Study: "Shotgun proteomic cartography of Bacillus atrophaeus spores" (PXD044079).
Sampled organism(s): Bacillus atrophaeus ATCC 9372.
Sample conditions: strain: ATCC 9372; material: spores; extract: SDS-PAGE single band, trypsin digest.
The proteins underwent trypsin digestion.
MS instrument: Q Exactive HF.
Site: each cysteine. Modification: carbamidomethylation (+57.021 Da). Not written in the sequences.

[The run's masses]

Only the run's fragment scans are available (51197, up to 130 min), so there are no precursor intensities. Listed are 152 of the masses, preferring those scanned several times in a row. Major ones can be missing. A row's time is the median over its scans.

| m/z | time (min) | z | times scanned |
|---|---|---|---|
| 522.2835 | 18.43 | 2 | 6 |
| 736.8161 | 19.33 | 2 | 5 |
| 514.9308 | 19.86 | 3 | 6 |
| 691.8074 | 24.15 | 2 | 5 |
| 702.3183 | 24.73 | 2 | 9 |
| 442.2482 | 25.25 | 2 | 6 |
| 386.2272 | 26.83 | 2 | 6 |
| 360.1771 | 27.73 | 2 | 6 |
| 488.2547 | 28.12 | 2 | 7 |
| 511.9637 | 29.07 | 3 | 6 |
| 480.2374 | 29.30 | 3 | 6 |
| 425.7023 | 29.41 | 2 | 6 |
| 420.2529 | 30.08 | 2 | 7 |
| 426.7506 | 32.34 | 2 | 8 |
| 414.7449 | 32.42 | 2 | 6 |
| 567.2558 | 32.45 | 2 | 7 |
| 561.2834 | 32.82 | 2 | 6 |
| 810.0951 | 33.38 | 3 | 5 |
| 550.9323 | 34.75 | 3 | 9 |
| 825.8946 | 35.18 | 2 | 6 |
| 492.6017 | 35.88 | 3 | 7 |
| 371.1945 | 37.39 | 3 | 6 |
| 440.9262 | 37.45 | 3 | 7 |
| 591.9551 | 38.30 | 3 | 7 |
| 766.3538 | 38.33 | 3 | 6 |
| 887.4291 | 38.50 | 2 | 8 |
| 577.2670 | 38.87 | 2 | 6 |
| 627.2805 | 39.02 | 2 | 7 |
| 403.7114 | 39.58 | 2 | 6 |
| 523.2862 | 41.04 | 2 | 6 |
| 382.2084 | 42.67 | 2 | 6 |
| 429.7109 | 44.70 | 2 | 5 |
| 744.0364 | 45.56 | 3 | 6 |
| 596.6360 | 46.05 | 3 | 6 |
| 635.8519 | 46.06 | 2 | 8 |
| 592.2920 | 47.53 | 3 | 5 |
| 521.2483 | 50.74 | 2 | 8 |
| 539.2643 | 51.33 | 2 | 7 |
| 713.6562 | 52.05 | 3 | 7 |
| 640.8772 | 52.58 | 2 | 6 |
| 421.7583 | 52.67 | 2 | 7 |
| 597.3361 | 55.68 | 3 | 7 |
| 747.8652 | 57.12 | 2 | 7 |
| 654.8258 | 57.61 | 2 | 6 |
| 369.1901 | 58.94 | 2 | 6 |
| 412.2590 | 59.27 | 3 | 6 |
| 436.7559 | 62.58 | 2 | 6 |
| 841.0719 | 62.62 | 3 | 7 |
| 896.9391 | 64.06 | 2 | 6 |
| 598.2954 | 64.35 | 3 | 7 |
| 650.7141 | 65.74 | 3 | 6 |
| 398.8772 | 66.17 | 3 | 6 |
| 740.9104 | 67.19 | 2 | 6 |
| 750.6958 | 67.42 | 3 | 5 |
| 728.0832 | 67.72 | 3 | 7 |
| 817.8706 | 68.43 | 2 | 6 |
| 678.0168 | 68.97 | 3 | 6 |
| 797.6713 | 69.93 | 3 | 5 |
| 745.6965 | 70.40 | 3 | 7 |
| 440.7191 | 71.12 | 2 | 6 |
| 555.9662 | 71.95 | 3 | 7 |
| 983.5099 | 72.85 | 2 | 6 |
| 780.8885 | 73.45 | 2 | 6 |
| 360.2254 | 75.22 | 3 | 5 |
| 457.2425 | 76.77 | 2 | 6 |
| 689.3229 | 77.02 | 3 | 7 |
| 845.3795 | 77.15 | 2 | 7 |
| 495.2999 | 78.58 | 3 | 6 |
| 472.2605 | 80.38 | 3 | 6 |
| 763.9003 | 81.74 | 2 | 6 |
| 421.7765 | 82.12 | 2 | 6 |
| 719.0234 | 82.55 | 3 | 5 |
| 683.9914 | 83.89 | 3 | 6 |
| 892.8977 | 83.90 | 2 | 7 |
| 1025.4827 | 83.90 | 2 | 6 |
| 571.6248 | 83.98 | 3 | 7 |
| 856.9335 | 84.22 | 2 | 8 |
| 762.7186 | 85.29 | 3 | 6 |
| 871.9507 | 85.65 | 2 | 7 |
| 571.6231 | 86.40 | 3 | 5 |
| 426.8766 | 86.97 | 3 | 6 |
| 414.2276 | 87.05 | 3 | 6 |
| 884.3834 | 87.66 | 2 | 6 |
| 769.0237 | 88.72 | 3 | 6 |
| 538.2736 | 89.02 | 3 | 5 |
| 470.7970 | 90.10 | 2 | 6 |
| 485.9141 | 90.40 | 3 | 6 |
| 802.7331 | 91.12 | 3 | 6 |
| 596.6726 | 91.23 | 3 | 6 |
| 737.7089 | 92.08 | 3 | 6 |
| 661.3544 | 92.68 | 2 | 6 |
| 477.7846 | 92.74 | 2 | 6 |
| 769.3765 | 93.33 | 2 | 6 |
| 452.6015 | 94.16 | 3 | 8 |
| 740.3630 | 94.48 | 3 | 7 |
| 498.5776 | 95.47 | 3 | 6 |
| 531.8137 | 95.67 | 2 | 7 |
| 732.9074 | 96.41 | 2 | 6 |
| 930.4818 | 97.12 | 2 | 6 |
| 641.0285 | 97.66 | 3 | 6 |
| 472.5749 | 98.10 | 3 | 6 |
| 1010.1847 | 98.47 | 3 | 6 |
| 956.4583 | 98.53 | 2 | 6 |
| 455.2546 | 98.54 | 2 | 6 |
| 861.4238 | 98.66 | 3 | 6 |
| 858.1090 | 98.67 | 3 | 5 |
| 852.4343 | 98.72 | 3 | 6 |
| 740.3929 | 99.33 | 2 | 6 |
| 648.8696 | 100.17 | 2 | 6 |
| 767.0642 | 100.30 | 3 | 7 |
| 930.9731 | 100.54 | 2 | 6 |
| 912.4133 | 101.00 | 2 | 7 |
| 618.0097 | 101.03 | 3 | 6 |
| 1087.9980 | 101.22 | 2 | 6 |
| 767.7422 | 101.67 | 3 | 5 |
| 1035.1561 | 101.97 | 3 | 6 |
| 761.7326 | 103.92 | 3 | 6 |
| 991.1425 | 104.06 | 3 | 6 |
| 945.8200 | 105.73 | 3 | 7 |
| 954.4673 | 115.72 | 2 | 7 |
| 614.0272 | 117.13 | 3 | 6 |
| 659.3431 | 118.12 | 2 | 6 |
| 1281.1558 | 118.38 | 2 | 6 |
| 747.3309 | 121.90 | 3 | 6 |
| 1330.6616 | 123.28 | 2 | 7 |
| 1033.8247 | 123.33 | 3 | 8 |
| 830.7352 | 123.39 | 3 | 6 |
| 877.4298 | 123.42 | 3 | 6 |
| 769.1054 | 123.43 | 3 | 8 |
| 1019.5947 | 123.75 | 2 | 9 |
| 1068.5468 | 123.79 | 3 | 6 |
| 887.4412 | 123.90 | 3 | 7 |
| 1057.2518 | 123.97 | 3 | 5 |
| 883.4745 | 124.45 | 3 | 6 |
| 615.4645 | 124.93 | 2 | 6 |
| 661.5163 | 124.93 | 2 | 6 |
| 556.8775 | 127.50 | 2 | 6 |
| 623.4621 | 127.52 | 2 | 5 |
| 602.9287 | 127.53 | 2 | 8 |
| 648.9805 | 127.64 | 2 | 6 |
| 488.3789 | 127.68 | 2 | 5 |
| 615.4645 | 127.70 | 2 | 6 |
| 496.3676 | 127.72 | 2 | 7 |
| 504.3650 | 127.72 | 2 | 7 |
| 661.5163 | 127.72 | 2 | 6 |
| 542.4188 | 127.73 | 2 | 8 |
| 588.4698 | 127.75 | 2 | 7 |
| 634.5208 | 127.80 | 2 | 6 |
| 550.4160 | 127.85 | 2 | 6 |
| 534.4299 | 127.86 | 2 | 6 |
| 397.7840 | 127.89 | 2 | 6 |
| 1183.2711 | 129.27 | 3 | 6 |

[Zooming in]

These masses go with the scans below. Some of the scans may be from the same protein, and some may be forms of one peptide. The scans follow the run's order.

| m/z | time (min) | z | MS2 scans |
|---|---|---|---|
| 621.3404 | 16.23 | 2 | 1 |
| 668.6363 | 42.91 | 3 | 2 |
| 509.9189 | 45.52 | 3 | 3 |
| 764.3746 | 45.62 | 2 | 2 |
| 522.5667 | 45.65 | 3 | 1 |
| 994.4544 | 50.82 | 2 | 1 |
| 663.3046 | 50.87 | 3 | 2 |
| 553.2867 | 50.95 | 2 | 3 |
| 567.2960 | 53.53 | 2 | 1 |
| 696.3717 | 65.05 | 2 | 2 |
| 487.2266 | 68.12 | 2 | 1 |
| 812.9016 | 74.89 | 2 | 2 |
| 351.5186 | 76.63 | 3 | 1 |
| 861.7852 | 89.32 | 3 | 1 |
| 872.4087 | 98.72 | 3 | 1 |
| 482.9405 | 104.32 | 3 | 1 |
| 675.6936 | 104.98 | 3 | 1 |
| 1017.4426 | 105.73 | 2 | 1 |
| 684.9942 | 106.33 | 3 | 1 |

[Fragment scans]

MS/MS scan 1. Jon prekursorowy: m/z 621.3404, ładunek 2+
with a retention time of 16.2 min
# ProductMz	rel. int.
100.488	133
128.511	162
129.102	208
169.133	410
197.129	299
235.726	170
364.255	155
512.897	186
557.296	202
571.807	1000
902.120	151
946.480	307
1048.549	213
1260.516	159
Call: VPVEKDQPTTK - strong, 90%
From: YncI copper-binding domain-containing protein (BATR1942_20680, A0ABM5M4G1)
Matched peaks: [(571.807, "y10++"), (169.133, "a2"), (946.480, "y8"), (197.129, "b2"), (129.102, "y1-H2O"), (557.296, "y5-NH3")]

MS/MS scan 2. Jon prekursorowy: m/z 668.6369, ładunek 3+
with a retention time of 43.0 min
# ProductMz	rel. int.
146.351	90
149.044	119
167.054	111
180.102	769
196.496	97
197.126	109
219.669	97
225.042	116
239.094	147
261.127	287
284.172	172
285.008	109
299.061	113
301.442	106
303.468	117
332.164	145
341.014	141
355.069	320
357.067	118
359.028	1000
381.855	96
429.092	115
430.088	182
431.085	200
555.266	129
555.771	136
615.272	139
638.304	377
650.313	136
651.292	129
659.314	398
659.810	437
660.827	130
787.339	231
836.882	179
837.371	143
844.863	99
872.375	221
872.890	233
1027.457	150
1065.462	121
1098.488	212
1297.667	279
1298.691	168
Call: LM(+15.99)AVSEQMAENHYAEHK - strong, 90%
From: Nucleoside diphosphate kinase (ndk, A0ABM5LXW5)
Matched peaks: [(261.127, "b2"), (787.339, "y13++"), (1098.488, "y9"), (284.172, "y2"), (1027.457, "y8"), (332.164, "b3"), (615.272, "y10++")]

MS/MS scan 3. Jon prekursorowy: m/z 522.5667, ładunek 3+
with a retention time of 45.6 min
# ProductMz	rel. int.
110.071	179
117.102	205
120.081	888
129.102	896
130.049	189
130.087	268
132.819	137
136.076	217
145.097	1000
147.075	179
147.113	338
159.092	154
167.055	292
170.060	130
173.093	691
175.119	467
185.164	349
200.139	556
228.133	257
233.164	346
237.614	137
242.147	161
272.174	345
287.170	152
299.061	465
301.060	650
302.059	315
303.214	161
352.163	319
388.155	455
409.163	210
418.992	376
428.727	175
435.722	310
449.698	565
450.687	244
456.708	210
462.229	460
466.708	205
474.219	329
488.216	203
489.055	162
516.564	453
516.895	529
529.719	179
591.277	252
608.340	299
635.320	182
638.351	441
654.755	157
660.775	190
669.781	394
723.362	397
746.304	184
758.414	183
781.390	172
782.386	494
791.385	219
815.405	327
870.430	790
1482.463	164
Call: NIIHGSDSLESAER plus a calcium ion in place of two protons (+37.947 Da), site not determined - weak, 40%
From: Nucleoside diphosphate kinase (ndk, A0ABM5LXW5), if the peptide is right
Matched peaks: [(200.139, "a2"), (516.895, "precursor-NH3+++"), (175.119, "y1"), (462.229, "y4"), (388.155, "b7++"), (516.564, "precursor-H2O+++"), (669.781, "y12++"), (228.133, "b2"), (591.277, "y5"), (791.385, "y7"), (409.163, "y11+++"), (488.216, "b9++"), (660.775, "y12-H2O++"), (110.071, "Imm-H")]

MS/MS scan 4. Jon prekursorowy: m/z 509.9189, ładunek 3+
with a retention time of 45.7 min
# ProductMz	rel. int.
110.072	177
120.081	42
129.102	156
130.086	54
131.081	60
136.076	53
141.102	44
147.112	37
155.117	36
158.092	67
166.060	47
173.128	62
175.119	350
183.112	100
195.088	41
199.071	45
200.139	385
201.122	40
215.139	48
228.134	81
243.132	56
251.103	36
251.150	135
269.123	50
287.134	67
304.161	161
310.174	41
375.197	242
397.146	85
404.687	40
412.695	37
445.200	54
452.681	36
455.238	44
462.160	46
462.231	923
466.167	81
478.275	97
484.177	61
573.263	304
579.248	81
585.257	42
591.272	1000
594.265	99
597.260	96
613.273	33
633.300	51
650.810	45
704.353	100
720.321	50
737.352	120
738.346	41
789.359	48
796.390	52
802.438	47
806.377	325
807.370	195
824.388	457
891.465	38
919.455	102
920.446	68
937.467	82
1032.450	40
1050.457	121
Call: NIIHGSDSLESAER - very strong, 99%
From: Nucleoside diphosphate kinase (ndk, A0ABM5LXW5)
Matched peaks: [(591.272, "y5"), (462.231, "y4"), (824.388, "b8"), (200.139, "a2"), (175.119, "y1"), (806.377, "b8-H2O"), (573.263, "y5-H2O"), (375.197, "y3"), (807.370, "b8-NH3"), (110.072, "Imm-H"), (304.161, "y2"), (251.150, "int IH"), (1050.457, "y10"), (737.352, "b7"), (919.455, "b9-H2O"), (183.112, "int SL-H2O"), (704.353, "y6"), (594.265, "y11++"), (478.275, "b4"), (397.146, "int HGSD"), (937.467, "b9"), (228.134, "b2"), (920.446, "b9-NH3"), (287.134, "y2-NH3"), (158.092, "y1-NH3"), (173.128, "int SL-CO"), (243.132, "int LE"), (445.200, "y4-NH3"), (796.390, "a8"), (720.321, "b7-NH3"), (215.139, "int LE-CO"), (650.810, "y12++"), (585.257, "y11-H2O++"), (195.088, "int HG"), (1032.450, "y10-H2O"), (201.122, "int SL"), (412.695, "b8++")]

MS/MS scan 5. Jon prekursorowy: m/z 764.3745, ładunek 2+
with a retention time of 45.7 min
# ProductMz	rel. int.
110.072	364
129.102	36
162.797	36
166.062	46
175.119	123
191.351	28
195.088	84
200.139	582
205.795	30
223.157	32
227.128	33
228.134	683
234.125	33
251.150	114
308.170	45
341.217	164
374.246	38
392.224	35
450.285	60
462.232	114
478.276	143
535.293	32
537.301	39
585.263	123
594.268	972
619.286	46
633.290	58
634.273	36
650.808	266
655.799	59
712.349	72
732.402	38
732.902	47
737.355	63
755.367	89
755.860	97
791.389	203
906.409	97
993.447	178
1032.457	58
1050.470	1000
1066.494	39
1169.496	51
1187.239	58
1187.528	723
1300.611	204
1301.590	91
Same neutral mass as scan 4, in a different charge state and at about the same time. Shared peaks include that scan's b2, b4, b7, y1, y4, y10, y11++ and y12++.
Call: NIIHGSDSLESAER - very strong, 99%
From: Nucleoside diphosphate kinase (ndk, A0ABM5LXW5)
Matched peaks: [(1050.470, "y10"), (594.268, "y11++"), (1187.528, "y11"), (228.134, "b2"), (200.139, "a2"), (110.072, "Imm-H"), (650.808, "y12++"), (1300.611, "y12"), (791.389, "y7"), (993.447, "y9"), (341.217, "b3"), (478.276, "b4"), (175.119, "y1"), (585.263, "y11-H2O++"), (251.150, "int IH"), (462.232, "y4"), (906.409, "y8"), (755.860, "precursor-NH3++"), (755.367, "precursor-H2O++"), (195.088, "int HG"), (737.355, "b7"), (450.285, "a4"), (1032.457, "y10-H2O"), (308.170, "int IHG"), (223.157, "int IH-CO"), (535.293, "b5")]

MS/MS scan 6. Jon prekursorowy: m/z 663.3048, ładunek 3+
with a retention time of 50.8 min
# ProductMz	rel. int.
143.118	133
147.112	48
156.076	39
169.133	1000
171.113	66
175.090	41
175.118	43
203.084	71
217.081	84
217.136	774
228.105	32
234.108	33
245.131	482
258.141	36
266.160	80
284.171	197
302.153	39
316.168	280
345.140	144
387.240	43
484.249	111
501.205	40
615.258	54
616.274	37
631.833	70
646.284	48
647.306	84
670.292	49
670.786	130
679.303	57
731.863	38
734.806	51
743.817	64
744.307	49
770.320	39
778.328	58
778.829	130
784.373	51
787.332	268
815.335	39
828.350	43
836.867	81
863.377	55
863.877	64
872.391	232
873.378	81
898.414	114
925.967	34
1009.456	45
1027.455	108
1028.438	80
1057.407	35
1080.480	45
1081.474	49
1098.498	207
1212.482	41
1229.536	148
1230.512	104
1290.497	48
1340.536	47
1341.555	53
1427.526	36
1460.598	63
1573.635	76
Relative to scan 2, the neutral mass is about 16.00 Da lighter. Shared peaks include scan 2's y2, y8, y9 and y13++. Moved by the same mass: that scan's b2 to 245.131, b3 to 316.168.
Call: LMAVSEQMAENHYAEHK - very strong, 99%
From: Nucleoside diphosphate kinase (ndk, A0ABM5LXW5)
Matched peaks: [(217.136, "a2"), (245.131, "b2"), (316.168, "b3"), (787.332, "y13++"), (872.391, "y15++"), (1098.498, "y9"), (284.171, "y2"), (1229.536, "y10"), (345.140, "int SEQ"), (143.118, "int AV-CO"), (778.829, "y13-NH3++"), (670.786, "y11-NH3++"), (898.414, "y7"), (484.249, "y4"), (1027.455, "y8"), (647.306, "y5"), (217.081, "int SE"), (836.867, "y14++"), (873.378, "b8-NH3"), (266.160, "y2-H2O"), (203.084, "int MA"), (171.113, "int AV"), (863.877, "y15-NH3++"), (743.817, "y12++"), (778.328, "y13-H2O++"), (679.303, "y11++"), (863.377, "y15-H2O++"), (734.806, "y12-H2O++"), (784.373, "y6"), (1081.474, "y9-NH3"), (670.292, "y11-H2O++"), (744.307, "b13-NH3++"), (147.112, "y1"), (1080.480, "y9-H2O"), (1009.456, "y8-H2O"), (828.350, "y14-NH3++"), (175.090, "int MA-CO"), (501.205, "int HYAE"), (302.153, "int MAV")]

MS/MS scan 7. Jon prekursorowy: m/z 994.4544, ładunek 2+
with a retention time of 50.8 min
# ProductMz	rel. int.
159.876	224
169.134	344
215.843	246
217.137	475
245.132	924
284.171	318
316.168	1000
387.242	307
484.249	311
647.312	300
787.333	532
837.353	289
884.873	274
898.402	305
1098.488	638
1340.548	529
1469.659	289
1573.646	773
The same neutral mass as scan 6, in a different charge state and at about the same time. The peaks in common include that scan's b2, b3, y2, y4, y5, y7, y9 and y13++.
Call: LMAVSEQMAENHYAEHK - very strong, 99%
From: Nucleoside diphosphate kinase (ndk, A0ABM5LXW5)
Matched peaks: [(316.168, "b3"), (245.132, "b2"), (1573.646, "y13"), (1098.488, "y9"), (787.333, "y13++"), (1340.548, "y11-NH3"), (217.137, "a2"), (284.171, "y2"), (484.249, "y4"), (898.402, "y7"), (647.312, "y5")]

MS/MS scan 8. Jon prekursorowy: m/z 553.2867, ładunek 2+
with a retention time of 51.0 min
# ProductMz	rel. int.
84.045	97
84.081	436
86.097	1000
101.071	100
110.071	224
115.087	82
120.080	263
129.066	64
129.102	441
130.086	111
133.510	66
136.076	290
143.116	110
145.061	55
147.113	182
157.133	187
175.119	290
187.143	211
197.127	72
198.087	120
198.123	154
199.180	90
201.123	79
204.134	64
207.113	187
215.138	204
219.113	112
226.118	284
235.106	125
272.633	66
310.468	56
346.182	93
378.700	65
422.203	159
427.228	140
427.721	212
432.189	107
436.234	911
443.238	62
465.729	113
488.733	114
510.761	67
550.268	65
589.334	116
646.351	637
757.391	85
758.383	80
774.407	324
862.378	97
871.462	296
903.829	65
Call: FSPQGTLAER - very strong, 99%
From: Acetate CoA-transferase, subunit A (BATR1942_08585, A0ABN3ZAF4)
Matched peaks: [(86.097, "Imm-L/I"), (436.234, "y8++"), (646.351, "y6"), (774.407, "y7"), (871.462, "y8"), (175.119, "y1"), (226.118, "int PQ"), (120.080, "Imm-F"), (427.721, "y8-NH3++"), (187.143, "int TL-CO"), (215.138, "int TL"), (207.113, "a2"), (198.123, "int PQ-CO"), (427.228, "y8-H2O++"), (235.106, "b2"), (589.334, "y5"), (101.071, "Imm-Q"), (84.045, "Imm-E-H2O"), (197.127, "int TL-H2O"), (378.700, "y7-H2O++")]

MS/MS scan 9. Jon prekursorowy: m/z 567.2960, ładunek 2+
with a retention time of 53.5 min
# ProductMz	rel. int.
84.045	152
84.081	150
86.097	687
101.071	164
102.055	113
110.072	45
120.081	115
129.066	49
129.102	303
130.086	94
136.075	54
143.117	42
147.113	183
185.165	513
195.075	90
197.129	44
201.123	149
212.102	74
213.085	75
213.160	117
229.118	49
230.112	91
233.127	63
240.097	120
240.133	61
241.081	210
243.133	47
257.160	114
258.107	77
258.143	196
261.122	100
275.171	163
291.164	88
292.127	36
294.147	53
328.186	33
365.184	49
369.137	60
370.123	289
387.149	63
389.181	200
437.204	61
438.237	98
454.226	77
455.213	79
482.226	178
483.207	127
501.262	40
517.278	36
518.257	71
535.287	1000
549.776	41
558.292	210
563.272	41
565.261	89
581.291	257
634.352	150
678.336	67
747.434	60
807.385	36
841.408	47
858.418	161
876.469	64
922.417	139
Call: QEELVPYQK - very strong, 99%
From: Nucleoside diphosphate kinase (ndk, A0ABM5LXW5)
Matched peaks: [(535.287, "y4"), (86.097, "Imm-L/I"), (129.102, "y1-H2O"), (370.123, "b3-NH3"), (581.291, "b5-H2O"), (241.081, "b2-NH3"), (558.292, "precursor-H2O++"), (389.181, "int PYQ"), (258.143, "y2-NH3"), (147.113, "y1"), (482.226, "b4-H2O"), (101.071, "a1"), (275.171, "y2"), (84.045, "Imm-E-H2O"), (634.352, "y5"), (84.081, "Imm-K-NH3"), (483.207, "b4-NH3"), (240.097, "b2-H2O"), (257.160, "y2-H2O"), (102.055, "Imm-E"), (261.122, "int PY"), (438.237, "y3"), (130.086, "y1-NH3"), (230.112, "a2"), (258.107, "b2"), (518.257, "y4-NH3"), (678.336, "b6-H2O"), (876.469, "y7"), (233.127, "int PY-CO"), (387.149, "b3"), (747.434, "y6"), (369.137, "b3-H2O"), (136.075, "Imm-Y"), (243.133, "int EL"), (841.408, "b7-H2O"), (197.129, "int VP"), (292.127, "int YQ")]
Probable second peptide in the scan: VIDEIEAAM(+15.99)K [z=2] - b2 213.160, y2 294.147, b3 328.186, y3 365.184, y5 565.261, y7 807.385, y8 922.417

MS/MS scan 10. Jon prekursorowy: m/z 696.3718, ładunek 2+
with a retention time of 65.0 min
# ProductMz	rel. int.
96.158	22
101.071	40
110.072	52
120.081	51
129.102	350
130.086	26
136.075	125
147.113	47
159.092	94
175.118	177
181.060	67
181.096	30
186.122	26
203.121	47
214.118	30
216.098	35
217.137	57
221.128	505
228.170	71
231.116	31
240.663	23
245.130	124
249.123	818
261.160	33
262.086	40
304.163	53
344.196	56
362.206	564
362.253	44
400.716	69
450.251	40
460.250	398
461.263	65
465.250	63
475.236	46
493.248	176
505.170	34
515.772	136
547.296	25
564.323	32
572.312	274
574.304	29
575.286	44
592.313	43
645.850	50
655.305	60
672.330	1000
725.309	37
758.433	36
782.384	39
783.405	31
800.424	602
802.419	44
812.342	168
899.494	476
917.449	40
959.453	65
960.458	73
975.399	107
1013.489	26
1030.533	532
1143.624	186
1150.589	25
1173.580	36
Call: TFIMVKPDGVER - very strong, 99%
From: Nucleoside diphosphate kinase (ndk, A0ABM5LXW5)
Matched peaks: [(672.330, "y6"), (249.123, "b2"), (800.424, "y7"), (362.206, "b3"), (1030.533, "y9"), (221.128, "a2"), (899.494, "y8"), (460.250, "y4"), (572.312, "y10++"), (1143.624, "y10"), (175.118, "y1"), (493.248, "b4"), (515.772, "y9++"), (245.130, "int IM"), (228.170, "int VK"), (400.716, "y7++"), (465.250, "a4"), (655.305, "y6-NH3"), (217.137, "int IM-CO"), (344.196, "b3-H2O"), (304.163, "y2"), (120.081, "Imm-F"), (645.850, "y11++"), (203.121, "int MV-CO"), (475.236, "b4-H2O"), (592.313, "b5"), (450.251, "y8++"), (261.160, "int FI"), (564.323, "a5"), (783.405, "y7-NH3"), (231.116, "int MV"), (574.304, "b5-H2O")]

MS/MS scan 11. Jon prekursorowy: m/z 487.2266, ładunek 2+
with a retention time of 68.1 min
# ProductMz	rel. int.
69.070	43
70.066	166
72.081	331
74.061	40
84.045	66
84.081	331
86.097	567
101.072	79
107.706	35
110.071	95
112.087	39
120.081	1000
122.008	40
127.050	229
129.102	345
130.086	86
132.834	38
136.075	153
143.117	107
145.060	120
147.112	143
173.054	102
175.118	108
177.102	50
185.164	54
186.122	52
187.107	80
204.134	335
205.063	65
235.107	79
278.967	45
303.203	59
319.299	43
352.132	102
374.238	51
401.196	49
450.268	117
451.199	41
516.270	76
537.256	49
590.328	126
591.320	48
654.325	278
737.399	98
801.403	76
Call: GDFGM(+15.99)FVGK - very strong, 99%
From: Nucleoside diphosphate kinase (ndk, A0ABM5LXW5)
Matched peaks: [(120.081, "Imm-F"), (129.102, "y1-H2O"), (204.134, "y2"), (72.081, "Imm-V"), (84.081, "Imm-K-NH3"), (654.325, "y6"), (147.112, "y1"), (590.328, "y6-CH4SO"), (145.060, "a2"), (450.268, "y4"), (352.132, "int FGM(+15.99)"), (173.054, "b2"), (737.399, "y7-CH4SO"), (130.086, "y1-NH3"), (187.107, "y2-NH3"), (801.403, "y7"), (205.063, "int GM(+15.99)"), (303.203, "y3"), (186.122, "y2-H2O"), (401.196, "y7++"), (451.199, "int GM(+15.99)FV")]

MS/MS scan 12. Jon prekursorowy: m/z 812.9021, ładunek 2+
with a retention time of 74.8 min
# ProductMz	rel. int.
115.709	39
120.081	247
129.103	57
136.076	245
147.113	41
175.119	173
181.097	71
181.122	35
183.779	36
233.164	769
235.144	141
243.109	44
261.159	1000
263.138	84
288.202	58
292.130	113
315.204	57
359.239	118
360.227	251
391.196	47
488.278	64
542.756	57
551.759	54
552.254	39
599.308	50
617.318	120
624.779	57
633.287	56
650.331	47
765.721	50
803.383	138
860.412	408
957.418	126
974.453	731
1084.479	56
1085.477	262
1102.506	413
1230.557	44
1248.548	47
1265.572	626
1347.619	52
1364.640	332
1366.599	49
Call: FIVYQNGGEEEAIR - very strong, 99%
From: PbpE (BATR1942_00405, A0ABN3ZA57)
Matched peaks: [(261.159, "b2"), (233.164, "a2"), (974.453, "y9"), (1265.572, "y11"), (1102.506, "y10"), (860.412, "y8"), (1364.640, "y12"), (1085.477, "y10-NH3"), (360.227, "b3"), (120.081, "Imm-F"), (136.076, "Imm-Y"), (175.119, "y1"), (235.144, "int VY-CO"), (803.383, "y7"), (957.418, "y9-NH3"), (617.318, "y5"), (359.239, "y3"), (292.130, "int YQ"), (263.138, "int VY"), (488.278, "y4"), (288.202, "y2"), (542.756, "y10-H2O++"), (624.779, "y11-NH3++"), (633.287, "y11++"), (551.759, "y10++"), (1347.619, "y12-NH3"), (599.308, "y5-H2O"), (391.196, "int VYQ"), (1248.548, "b11-H2O"), (243.109, "int QN")]

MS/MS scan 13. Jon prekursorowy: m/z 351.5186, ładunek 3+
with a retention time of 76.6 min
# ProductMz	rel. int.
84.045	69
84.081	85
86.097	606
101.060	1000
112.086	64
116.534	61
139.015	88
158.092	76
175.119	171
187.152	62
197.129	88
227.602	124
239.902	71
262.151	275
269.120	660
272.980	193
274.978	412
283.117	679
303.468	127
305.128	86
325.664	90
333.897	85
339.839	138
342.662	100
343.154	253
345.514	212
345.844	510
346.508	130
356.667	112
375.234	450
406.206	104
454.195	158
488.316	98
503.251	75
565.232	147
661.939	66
Call: QLVGEILSR, carrying a calcium ion in place of two protons (+37.947 Da) at an undetermined site - strong, 90%
From: Nucleoside diphosphate kinase (ndk, A0ABM5LXW5)
Matched peaks: [(86.097, "Imm-L/I"), (345.844, "precursor-NH3+++"), (375.234, "y3"), (262.151, "y2"), (345.514, "precursor-H2O+++"), (175.119, "y1"), (565.232, "b5"), (356.667, "y6++"), (406.206, "y7++"), (488.316, "y4"), (158.092, "y1-NH3"), (84.045, "Imm-Q-NH3"), (112.086, "Imm-R-NH3")]

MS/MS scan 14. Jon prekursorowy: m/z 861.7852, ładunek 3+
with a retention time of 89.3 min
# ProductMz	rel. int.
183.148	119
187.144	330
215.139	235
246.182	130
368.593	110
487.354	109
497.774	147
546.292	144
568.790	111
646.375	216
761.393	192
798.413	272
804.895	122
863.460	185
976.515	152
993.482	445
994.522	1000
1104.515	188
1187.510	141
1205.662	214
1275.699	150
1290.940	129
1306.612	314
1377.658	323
Call: TLIASHIGSNPIAGQQMTDGTLEVK with an M+2 precursor - strong, 90%
From: Acetate CoA-transferase, subunit A (BATR1942_08585, A0ABN3ZAF4)
Matched peaks: [(994.522, "b10"), (993.482, "y9"), (187.144, "a2"), (1377.658, "y13"), (1306.612, "y12"), (215.139, "b2"), (646.375, "y6"), (761.393, "y7"), (1104.515, "y10-NH3"), (976.515, "b10-H2O"), (1275.699, "b13"), (497.774, "b10++"), (546.292, "b11++"), (246.182, "y2")]

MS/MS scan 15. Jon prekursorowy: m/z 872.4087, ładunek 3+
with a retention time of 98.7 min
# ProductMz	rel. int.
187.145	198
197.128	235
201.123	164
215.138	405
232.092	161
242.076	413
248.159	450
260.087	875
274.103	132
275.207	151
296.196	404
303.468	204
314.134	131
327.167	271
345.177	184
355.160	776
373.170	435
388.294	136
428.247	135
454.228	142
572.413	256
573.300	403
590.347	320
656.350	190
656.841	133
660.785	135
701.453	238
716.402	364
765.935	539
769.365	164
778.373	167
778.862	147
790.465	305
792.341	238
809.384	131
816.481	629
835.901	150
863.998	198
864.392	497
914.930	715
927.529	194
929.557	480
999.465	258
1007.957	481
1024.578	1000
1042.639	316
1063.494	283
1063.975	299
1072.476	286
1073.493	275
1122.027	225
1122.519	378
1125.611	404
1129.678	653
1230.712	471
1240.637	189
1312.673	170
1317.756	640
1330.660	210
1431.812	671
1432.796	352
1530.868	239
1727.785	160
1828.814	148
Call: DGSIVEWTGDEDADTPHSITQITK - very strong, 99%
From: YncI copper-binding domain-containing protein (BATR1942_20680, A0ABM5M4G1)
Matched peaks: [(1024.578, "y9"), (260.087, "b3"), (355.160, "b4-H2O"), (914.930, "y17++"), (864.392, "y16++"), (1007.957, "y18++"), (248.159, "y2"), (373.170, "b4"), (242.076, "b3-H2O"), (215.138, "int IT"), (1125.611, "y10"), (590.347, "y5"), (790.465, "y7"), (1063.975, "b20++"), (1072.476, "y19++"), (1063.494, "y19-H2O++"), (999.465, "y18-NH3++"), (197.128, "int IT-H2O"), (1122.027, "y20++"), (187.145, "int IT-CO"), (927.529, "y8"), (656.350, "y12++"), (1240.637, "y11"), (345.177, "a4"), (778.373, "y14++"), (769.365, "b7-H2O"), (201.123, "int SI"), (232.092, "a3"), (1727.785, "y16"), (835.901, "y15++"), (454.228, "b5-H2O"), (274.103, "int TGD"), (314.134, "int DTP")]

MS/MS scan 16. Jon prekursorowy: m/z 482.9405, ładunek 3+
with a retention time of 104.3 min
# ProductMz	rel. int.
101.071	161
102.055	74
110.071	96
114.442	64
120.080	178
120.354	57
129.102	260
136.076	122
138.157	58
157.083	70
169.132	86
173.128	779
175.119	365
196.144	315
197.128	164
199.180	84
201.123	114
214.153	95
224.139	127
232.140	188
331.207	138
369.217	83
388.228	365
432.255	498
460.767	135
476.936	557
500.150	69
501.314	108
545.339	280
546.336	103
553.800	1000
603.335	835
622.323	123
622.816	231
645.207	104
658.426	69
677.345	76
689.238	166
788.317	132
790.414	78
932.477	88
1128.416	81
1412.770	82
Compared with scan 13, this peptide measures about 394.27 Da heavier. Shared peaks include scan 13's y1. Moved by the same mass, divided by the ion's charge: that scan's y6++ to 553.800 (y9++ here), y7++ to 603.335 (y10++ here).
Call: QLVGEILSRFER - strong, 90%
From: Nucleoside diphosphate kinase (ndk, A0ABM5LXW5)
Matched peaks: [(553.800, "y9++"), (603.335, "y10++"), (173.128, "int LS-CO"), (476.936, "precursor-H2O+++"), (175.119, "y1"), (120.080, "Imm-F"), (101.071, "a1"), (460.767, "y7++"), (224.139, "b2-H2O"), (201.123, "int LS"), (214.153, "a2"), (790.414, "y6-NH3"), (677.345, "y5-NH3"), (102.055, "Imm-E")]

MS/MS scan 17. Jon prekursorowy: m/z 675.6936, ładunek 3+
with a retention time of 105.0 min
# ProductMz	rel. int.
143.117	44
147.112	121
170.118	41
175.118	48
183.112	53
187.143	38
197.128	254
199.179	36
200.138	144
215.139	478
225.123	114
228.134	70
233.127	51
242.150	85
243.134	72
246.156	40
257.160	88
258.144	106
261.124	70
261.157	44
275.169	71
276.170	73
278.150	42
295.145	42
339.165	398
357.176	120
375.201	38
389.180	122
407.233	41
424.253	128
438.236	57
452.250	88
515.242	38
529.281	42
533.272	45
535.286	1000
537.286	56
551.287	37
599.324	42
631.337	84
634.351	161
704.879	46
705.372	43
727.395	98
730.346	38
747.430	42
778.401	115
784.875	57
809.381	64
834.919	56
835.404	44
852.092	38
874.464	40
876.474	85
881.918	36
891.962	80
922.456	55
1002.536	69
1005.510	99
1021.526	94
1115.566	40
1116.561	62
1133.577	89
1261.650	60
Compared with scan 9, this peptide measures about 891.48 Da heavier. Recurring here: that scan's y1, y2, y3, y4, y5, y6 and y7.
Call: EINIFFKQEELVPYQK - very strong, 99%
From: Nucleoside diphosphate kinase (ndk, A0ABM5LXW5)
Matched peaks: [(535.286, "y4"), (215.139, "a2"), (339.165, "b3-H2O"), (197.128, "int VP"), (634.351, "y5"), (200.138, "int IN-CO"), (389.180, "int PYQ"), (147.112, "y1"), (357.176, "b3"), (778.401, "y12++"), (225.123, "b2-H2O"), (258.144, "y2-NH3"), (1005.510, "y8"), (1133.577, "y9"), (257.160, "y2-H2O"), (452.250, "b4-H2O"), (876.474, "y7"), (631.337, "y10++"), (891.962, "y14++"), (276.170, "int FK"), (243.134, "b2"), (275.169, "y2"), (261.124, "int PY"), (228.134, "int IN"), (1002.536, "b8-H2O"), (1116.561, "y9-NH3"), (1261.650, "y10"), (438.236, "y3"), (233.127, "int PY-CO"), (704.879, "y11++"), (261.157, "int IF"), (747.430, "y6"), (599.324, "b5-H2O"), (874.464, "b7-H2O"), (1115.566, "y9-H2O"), (515.242, "int KQEE"), (375.201, "int NIF")]

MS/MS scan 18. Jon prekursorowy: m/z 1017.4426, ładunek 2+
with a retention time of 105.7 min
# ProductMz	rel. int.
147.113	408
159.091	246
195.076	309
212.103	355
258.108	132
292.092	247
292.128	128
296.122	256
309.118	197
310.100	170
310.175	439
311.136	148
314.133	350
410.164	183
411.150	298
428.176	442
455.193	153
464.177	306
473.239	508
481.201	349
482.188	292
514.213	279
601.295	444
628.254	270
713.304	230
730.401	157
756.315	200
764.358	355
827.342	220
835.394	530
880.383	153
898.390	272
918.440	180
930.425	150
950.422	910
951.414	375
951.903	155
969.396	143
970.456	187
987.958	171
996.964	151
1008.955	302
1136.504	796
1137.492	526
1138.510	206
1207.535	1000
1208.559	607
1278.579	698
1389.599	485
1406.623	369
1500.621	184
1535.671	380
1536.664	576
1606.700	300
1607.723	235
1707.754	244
Call: NPDTAEQAAWDAYQYYK - strong, 90%
From: YncI copper-binding domain-containing protein (BATR1942_20680, A0ABM5M4G1)
Matched peaks: [(1207.535, "y9"), (950.422, "y7"), (1136.504, "y8"), (1278.579, "y10"), (1536.664, "y12 isotope"), (835.394, "y6"), (473.239, "y3"), (1389.599, "y11-NH3"), (601.295, "y4"), (428.176, "b4"), (310.175, "y2"), (147.113, "y1"), (1535.671, "y12"), (951.414, "y16-H2O++"), (1406.623, "y11"), (212.103, "b2"), (764.358, "y5"), (314.133, "int PDT"), (481.201, "b5-H2O"), (195.076, "b2-NH3"), (1606.700, "y13"), (411.150, "b4-NH3"), (482.188, "b5-NH3"), (514.213, "int PDTAE"), (898.390, "b9"), (628.254, "b6"), (296.122, "int PDT-H2O"), (159.091, "Imm-W"), (1707.754, "y14"), (827.342, "b8"), (756.315, "b7"), (309.118, "b3-H2O"), (410.164, "b4-H2O"), (310.100, "b3-NH3"), (951.903, "y16-NH3++"), (455.193, "int YQY"), (880.383, "b9-H2O"), (258.108, "int EQ"), (292.128, "int YQ")]

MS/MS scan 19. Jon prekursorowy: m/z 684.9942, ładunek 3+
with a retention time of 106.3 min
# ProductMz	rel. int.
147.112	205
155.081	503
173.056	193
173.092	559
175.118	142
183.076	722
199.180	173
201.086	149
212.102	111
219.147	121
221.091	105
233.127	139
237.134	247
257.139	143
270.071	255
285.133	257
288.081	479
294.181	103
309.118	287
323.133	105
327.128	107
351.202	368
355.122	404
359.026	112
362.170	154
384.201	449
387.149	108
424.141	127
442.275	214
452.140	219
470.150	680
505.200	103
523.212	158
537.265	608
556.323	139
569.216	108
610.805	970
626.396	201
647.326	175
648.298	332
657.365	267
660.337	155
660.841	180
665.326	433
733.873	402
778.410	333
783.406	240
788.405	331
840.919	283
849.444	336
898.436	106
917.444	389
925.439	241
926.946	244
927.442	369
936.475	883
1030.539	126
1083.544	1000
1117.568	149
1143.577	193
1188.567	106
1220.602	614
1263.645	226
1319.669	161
Call: EAGDDVFVHFSAIQGEGFK - very strong, 99%
From: Cold shock protein (BATR1942_09545, A0ABN3ZBJ8)
Matched peaks: [(1083.544, "y10"), (610.805, "y11++"), (936.475, "y9"), (183.076, "b2-H2O"), (470.150, "b5-H2O"), (1220.602, "y11"), (537.265, "y5"), (173.092, "a2"), (288.081, "int GDD"), (384.201, "int FVH"), (665.326, "y6"), (355.122, "b4-H2O"), (733.873, "y13++"), (927.442, "y17++ isotope"), (351.202, "y3"), (849.444, "y8"), (778.410, "y7"), (648.298, "y6-NH3"), (840.919, "y15++"), (285.133, "int HF"), (237.134, "int VH"), (926.946, "y17++"), (783.406, "y14++"), (147.112, "y1"), (173.056, "int GD"), (660.841, "y12++ isotope"), (1319.669, "y12"), (660.337, "y12++"), (362.170, "int DVF"), (201.086, "b2"), (257.139, "int HF-CO"), (387.149, "int GDDV"), (569.216, "b6-H2O"), (898.436, "y16++"), (294.181, "y2")]

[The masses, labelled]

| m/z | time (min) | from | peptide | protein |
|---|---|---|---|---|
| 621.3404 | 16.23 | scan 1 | VPVEKDQPTTK | YncI copper-binding domain-containing protein (A0ABM5M4G1) |
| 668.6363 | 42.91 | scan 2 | LM(+15.99)AVSEQMAENHYAEHK | ndk |
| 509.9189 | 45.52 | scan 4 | NIIHGSDSLESAER | ndk |
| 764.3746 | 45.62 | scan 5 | NIIHGSDSLESAER | ndk |
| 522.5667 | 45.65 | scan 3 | NIIHGSDSLESAER + a calcium ion in place of two protons (+37.947 Da) (site open) (only a guess) | ndk, if the peptide is right |
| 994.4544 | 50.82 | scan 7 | LMAVSEQMAENHYAEHK | ndk |
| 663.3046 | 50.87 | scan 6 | LMAVSEQMAENHYAEHK | ndk |
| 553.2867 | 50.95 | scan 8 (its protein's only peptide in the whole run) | FSPQGTLAER | Acetate CoA-transferase, subunit A (A0ABN3ZAF4) (rests on one peptide) |
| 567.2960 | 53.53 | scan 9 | QEELVPYQK | ndk |
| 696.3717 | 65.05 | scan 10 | TFIMVKPDGVER | ndk |
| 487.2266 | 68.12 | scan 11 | GDFGM(+15.99)FVGK | ndk |
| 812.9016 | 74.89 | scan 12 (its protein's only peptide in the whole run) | FIVYQNGGEEEAIR | PbpE (A0ABN3ZA57) (rests on one peptide) |
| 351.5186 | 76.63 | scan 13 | QLVGEILSR and a calcium ion in place of two protons (+37.947 Da), position not fixed by the fragments | ndk |
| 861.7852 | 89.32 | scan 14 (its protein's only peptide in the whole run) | TLIASHIGSNPIAGQQMTDGTLEVK with an M+2 precursor | Acetate CoA-transferase, subunit A (A0ABN3ZAF4) (rests on one peptide) |
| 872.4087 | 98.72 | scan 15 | DGSIVEWTGDEDADTPHSITQITK | YncI copper-binding domain-containing protein (A0ABM5M4G1) |
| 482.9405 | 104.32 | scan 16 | QLVGEILSRFER | ndk |
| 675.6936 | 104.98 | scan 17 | EINIFFKQEELVPYQK | ndk |
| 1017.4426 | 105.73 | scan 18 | NPDTAEQAAWDAYQYYK | YncI copper-binding domain-containing protein (A0ABM5M4G1) |
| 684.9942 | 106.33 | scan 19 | EAGDDVFVHFSAIQGEGFK | Cold shock protein (A0ABN3ZBJ8) |

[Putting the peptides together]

- Scans 1, 15 and 18: 3 peptides of YncI copper-binding domain-containing protein (BATR1942_20680, A0ABM5M4G1). These scans cover residues 47-57 and 114-154 of its 206 residues.
- Scans 2, 4, 5, 6, 7, 9, 10, 11, 13, 16 and 17: 8 peptides of Nucleoside diphosphate kinase (ndk, A0ABM5LXW5). These scans cover residues 4-27, 37-53 and 103-141 of its 148 residues. Scan 3 may belong here too.
- Scans 8 and 14: 2 peptides of Acetate CoA-transferase, subunit A (BATR1942_08585, A0ABN3ZAF4). These scans cover residues 74-108 of its 229 residues.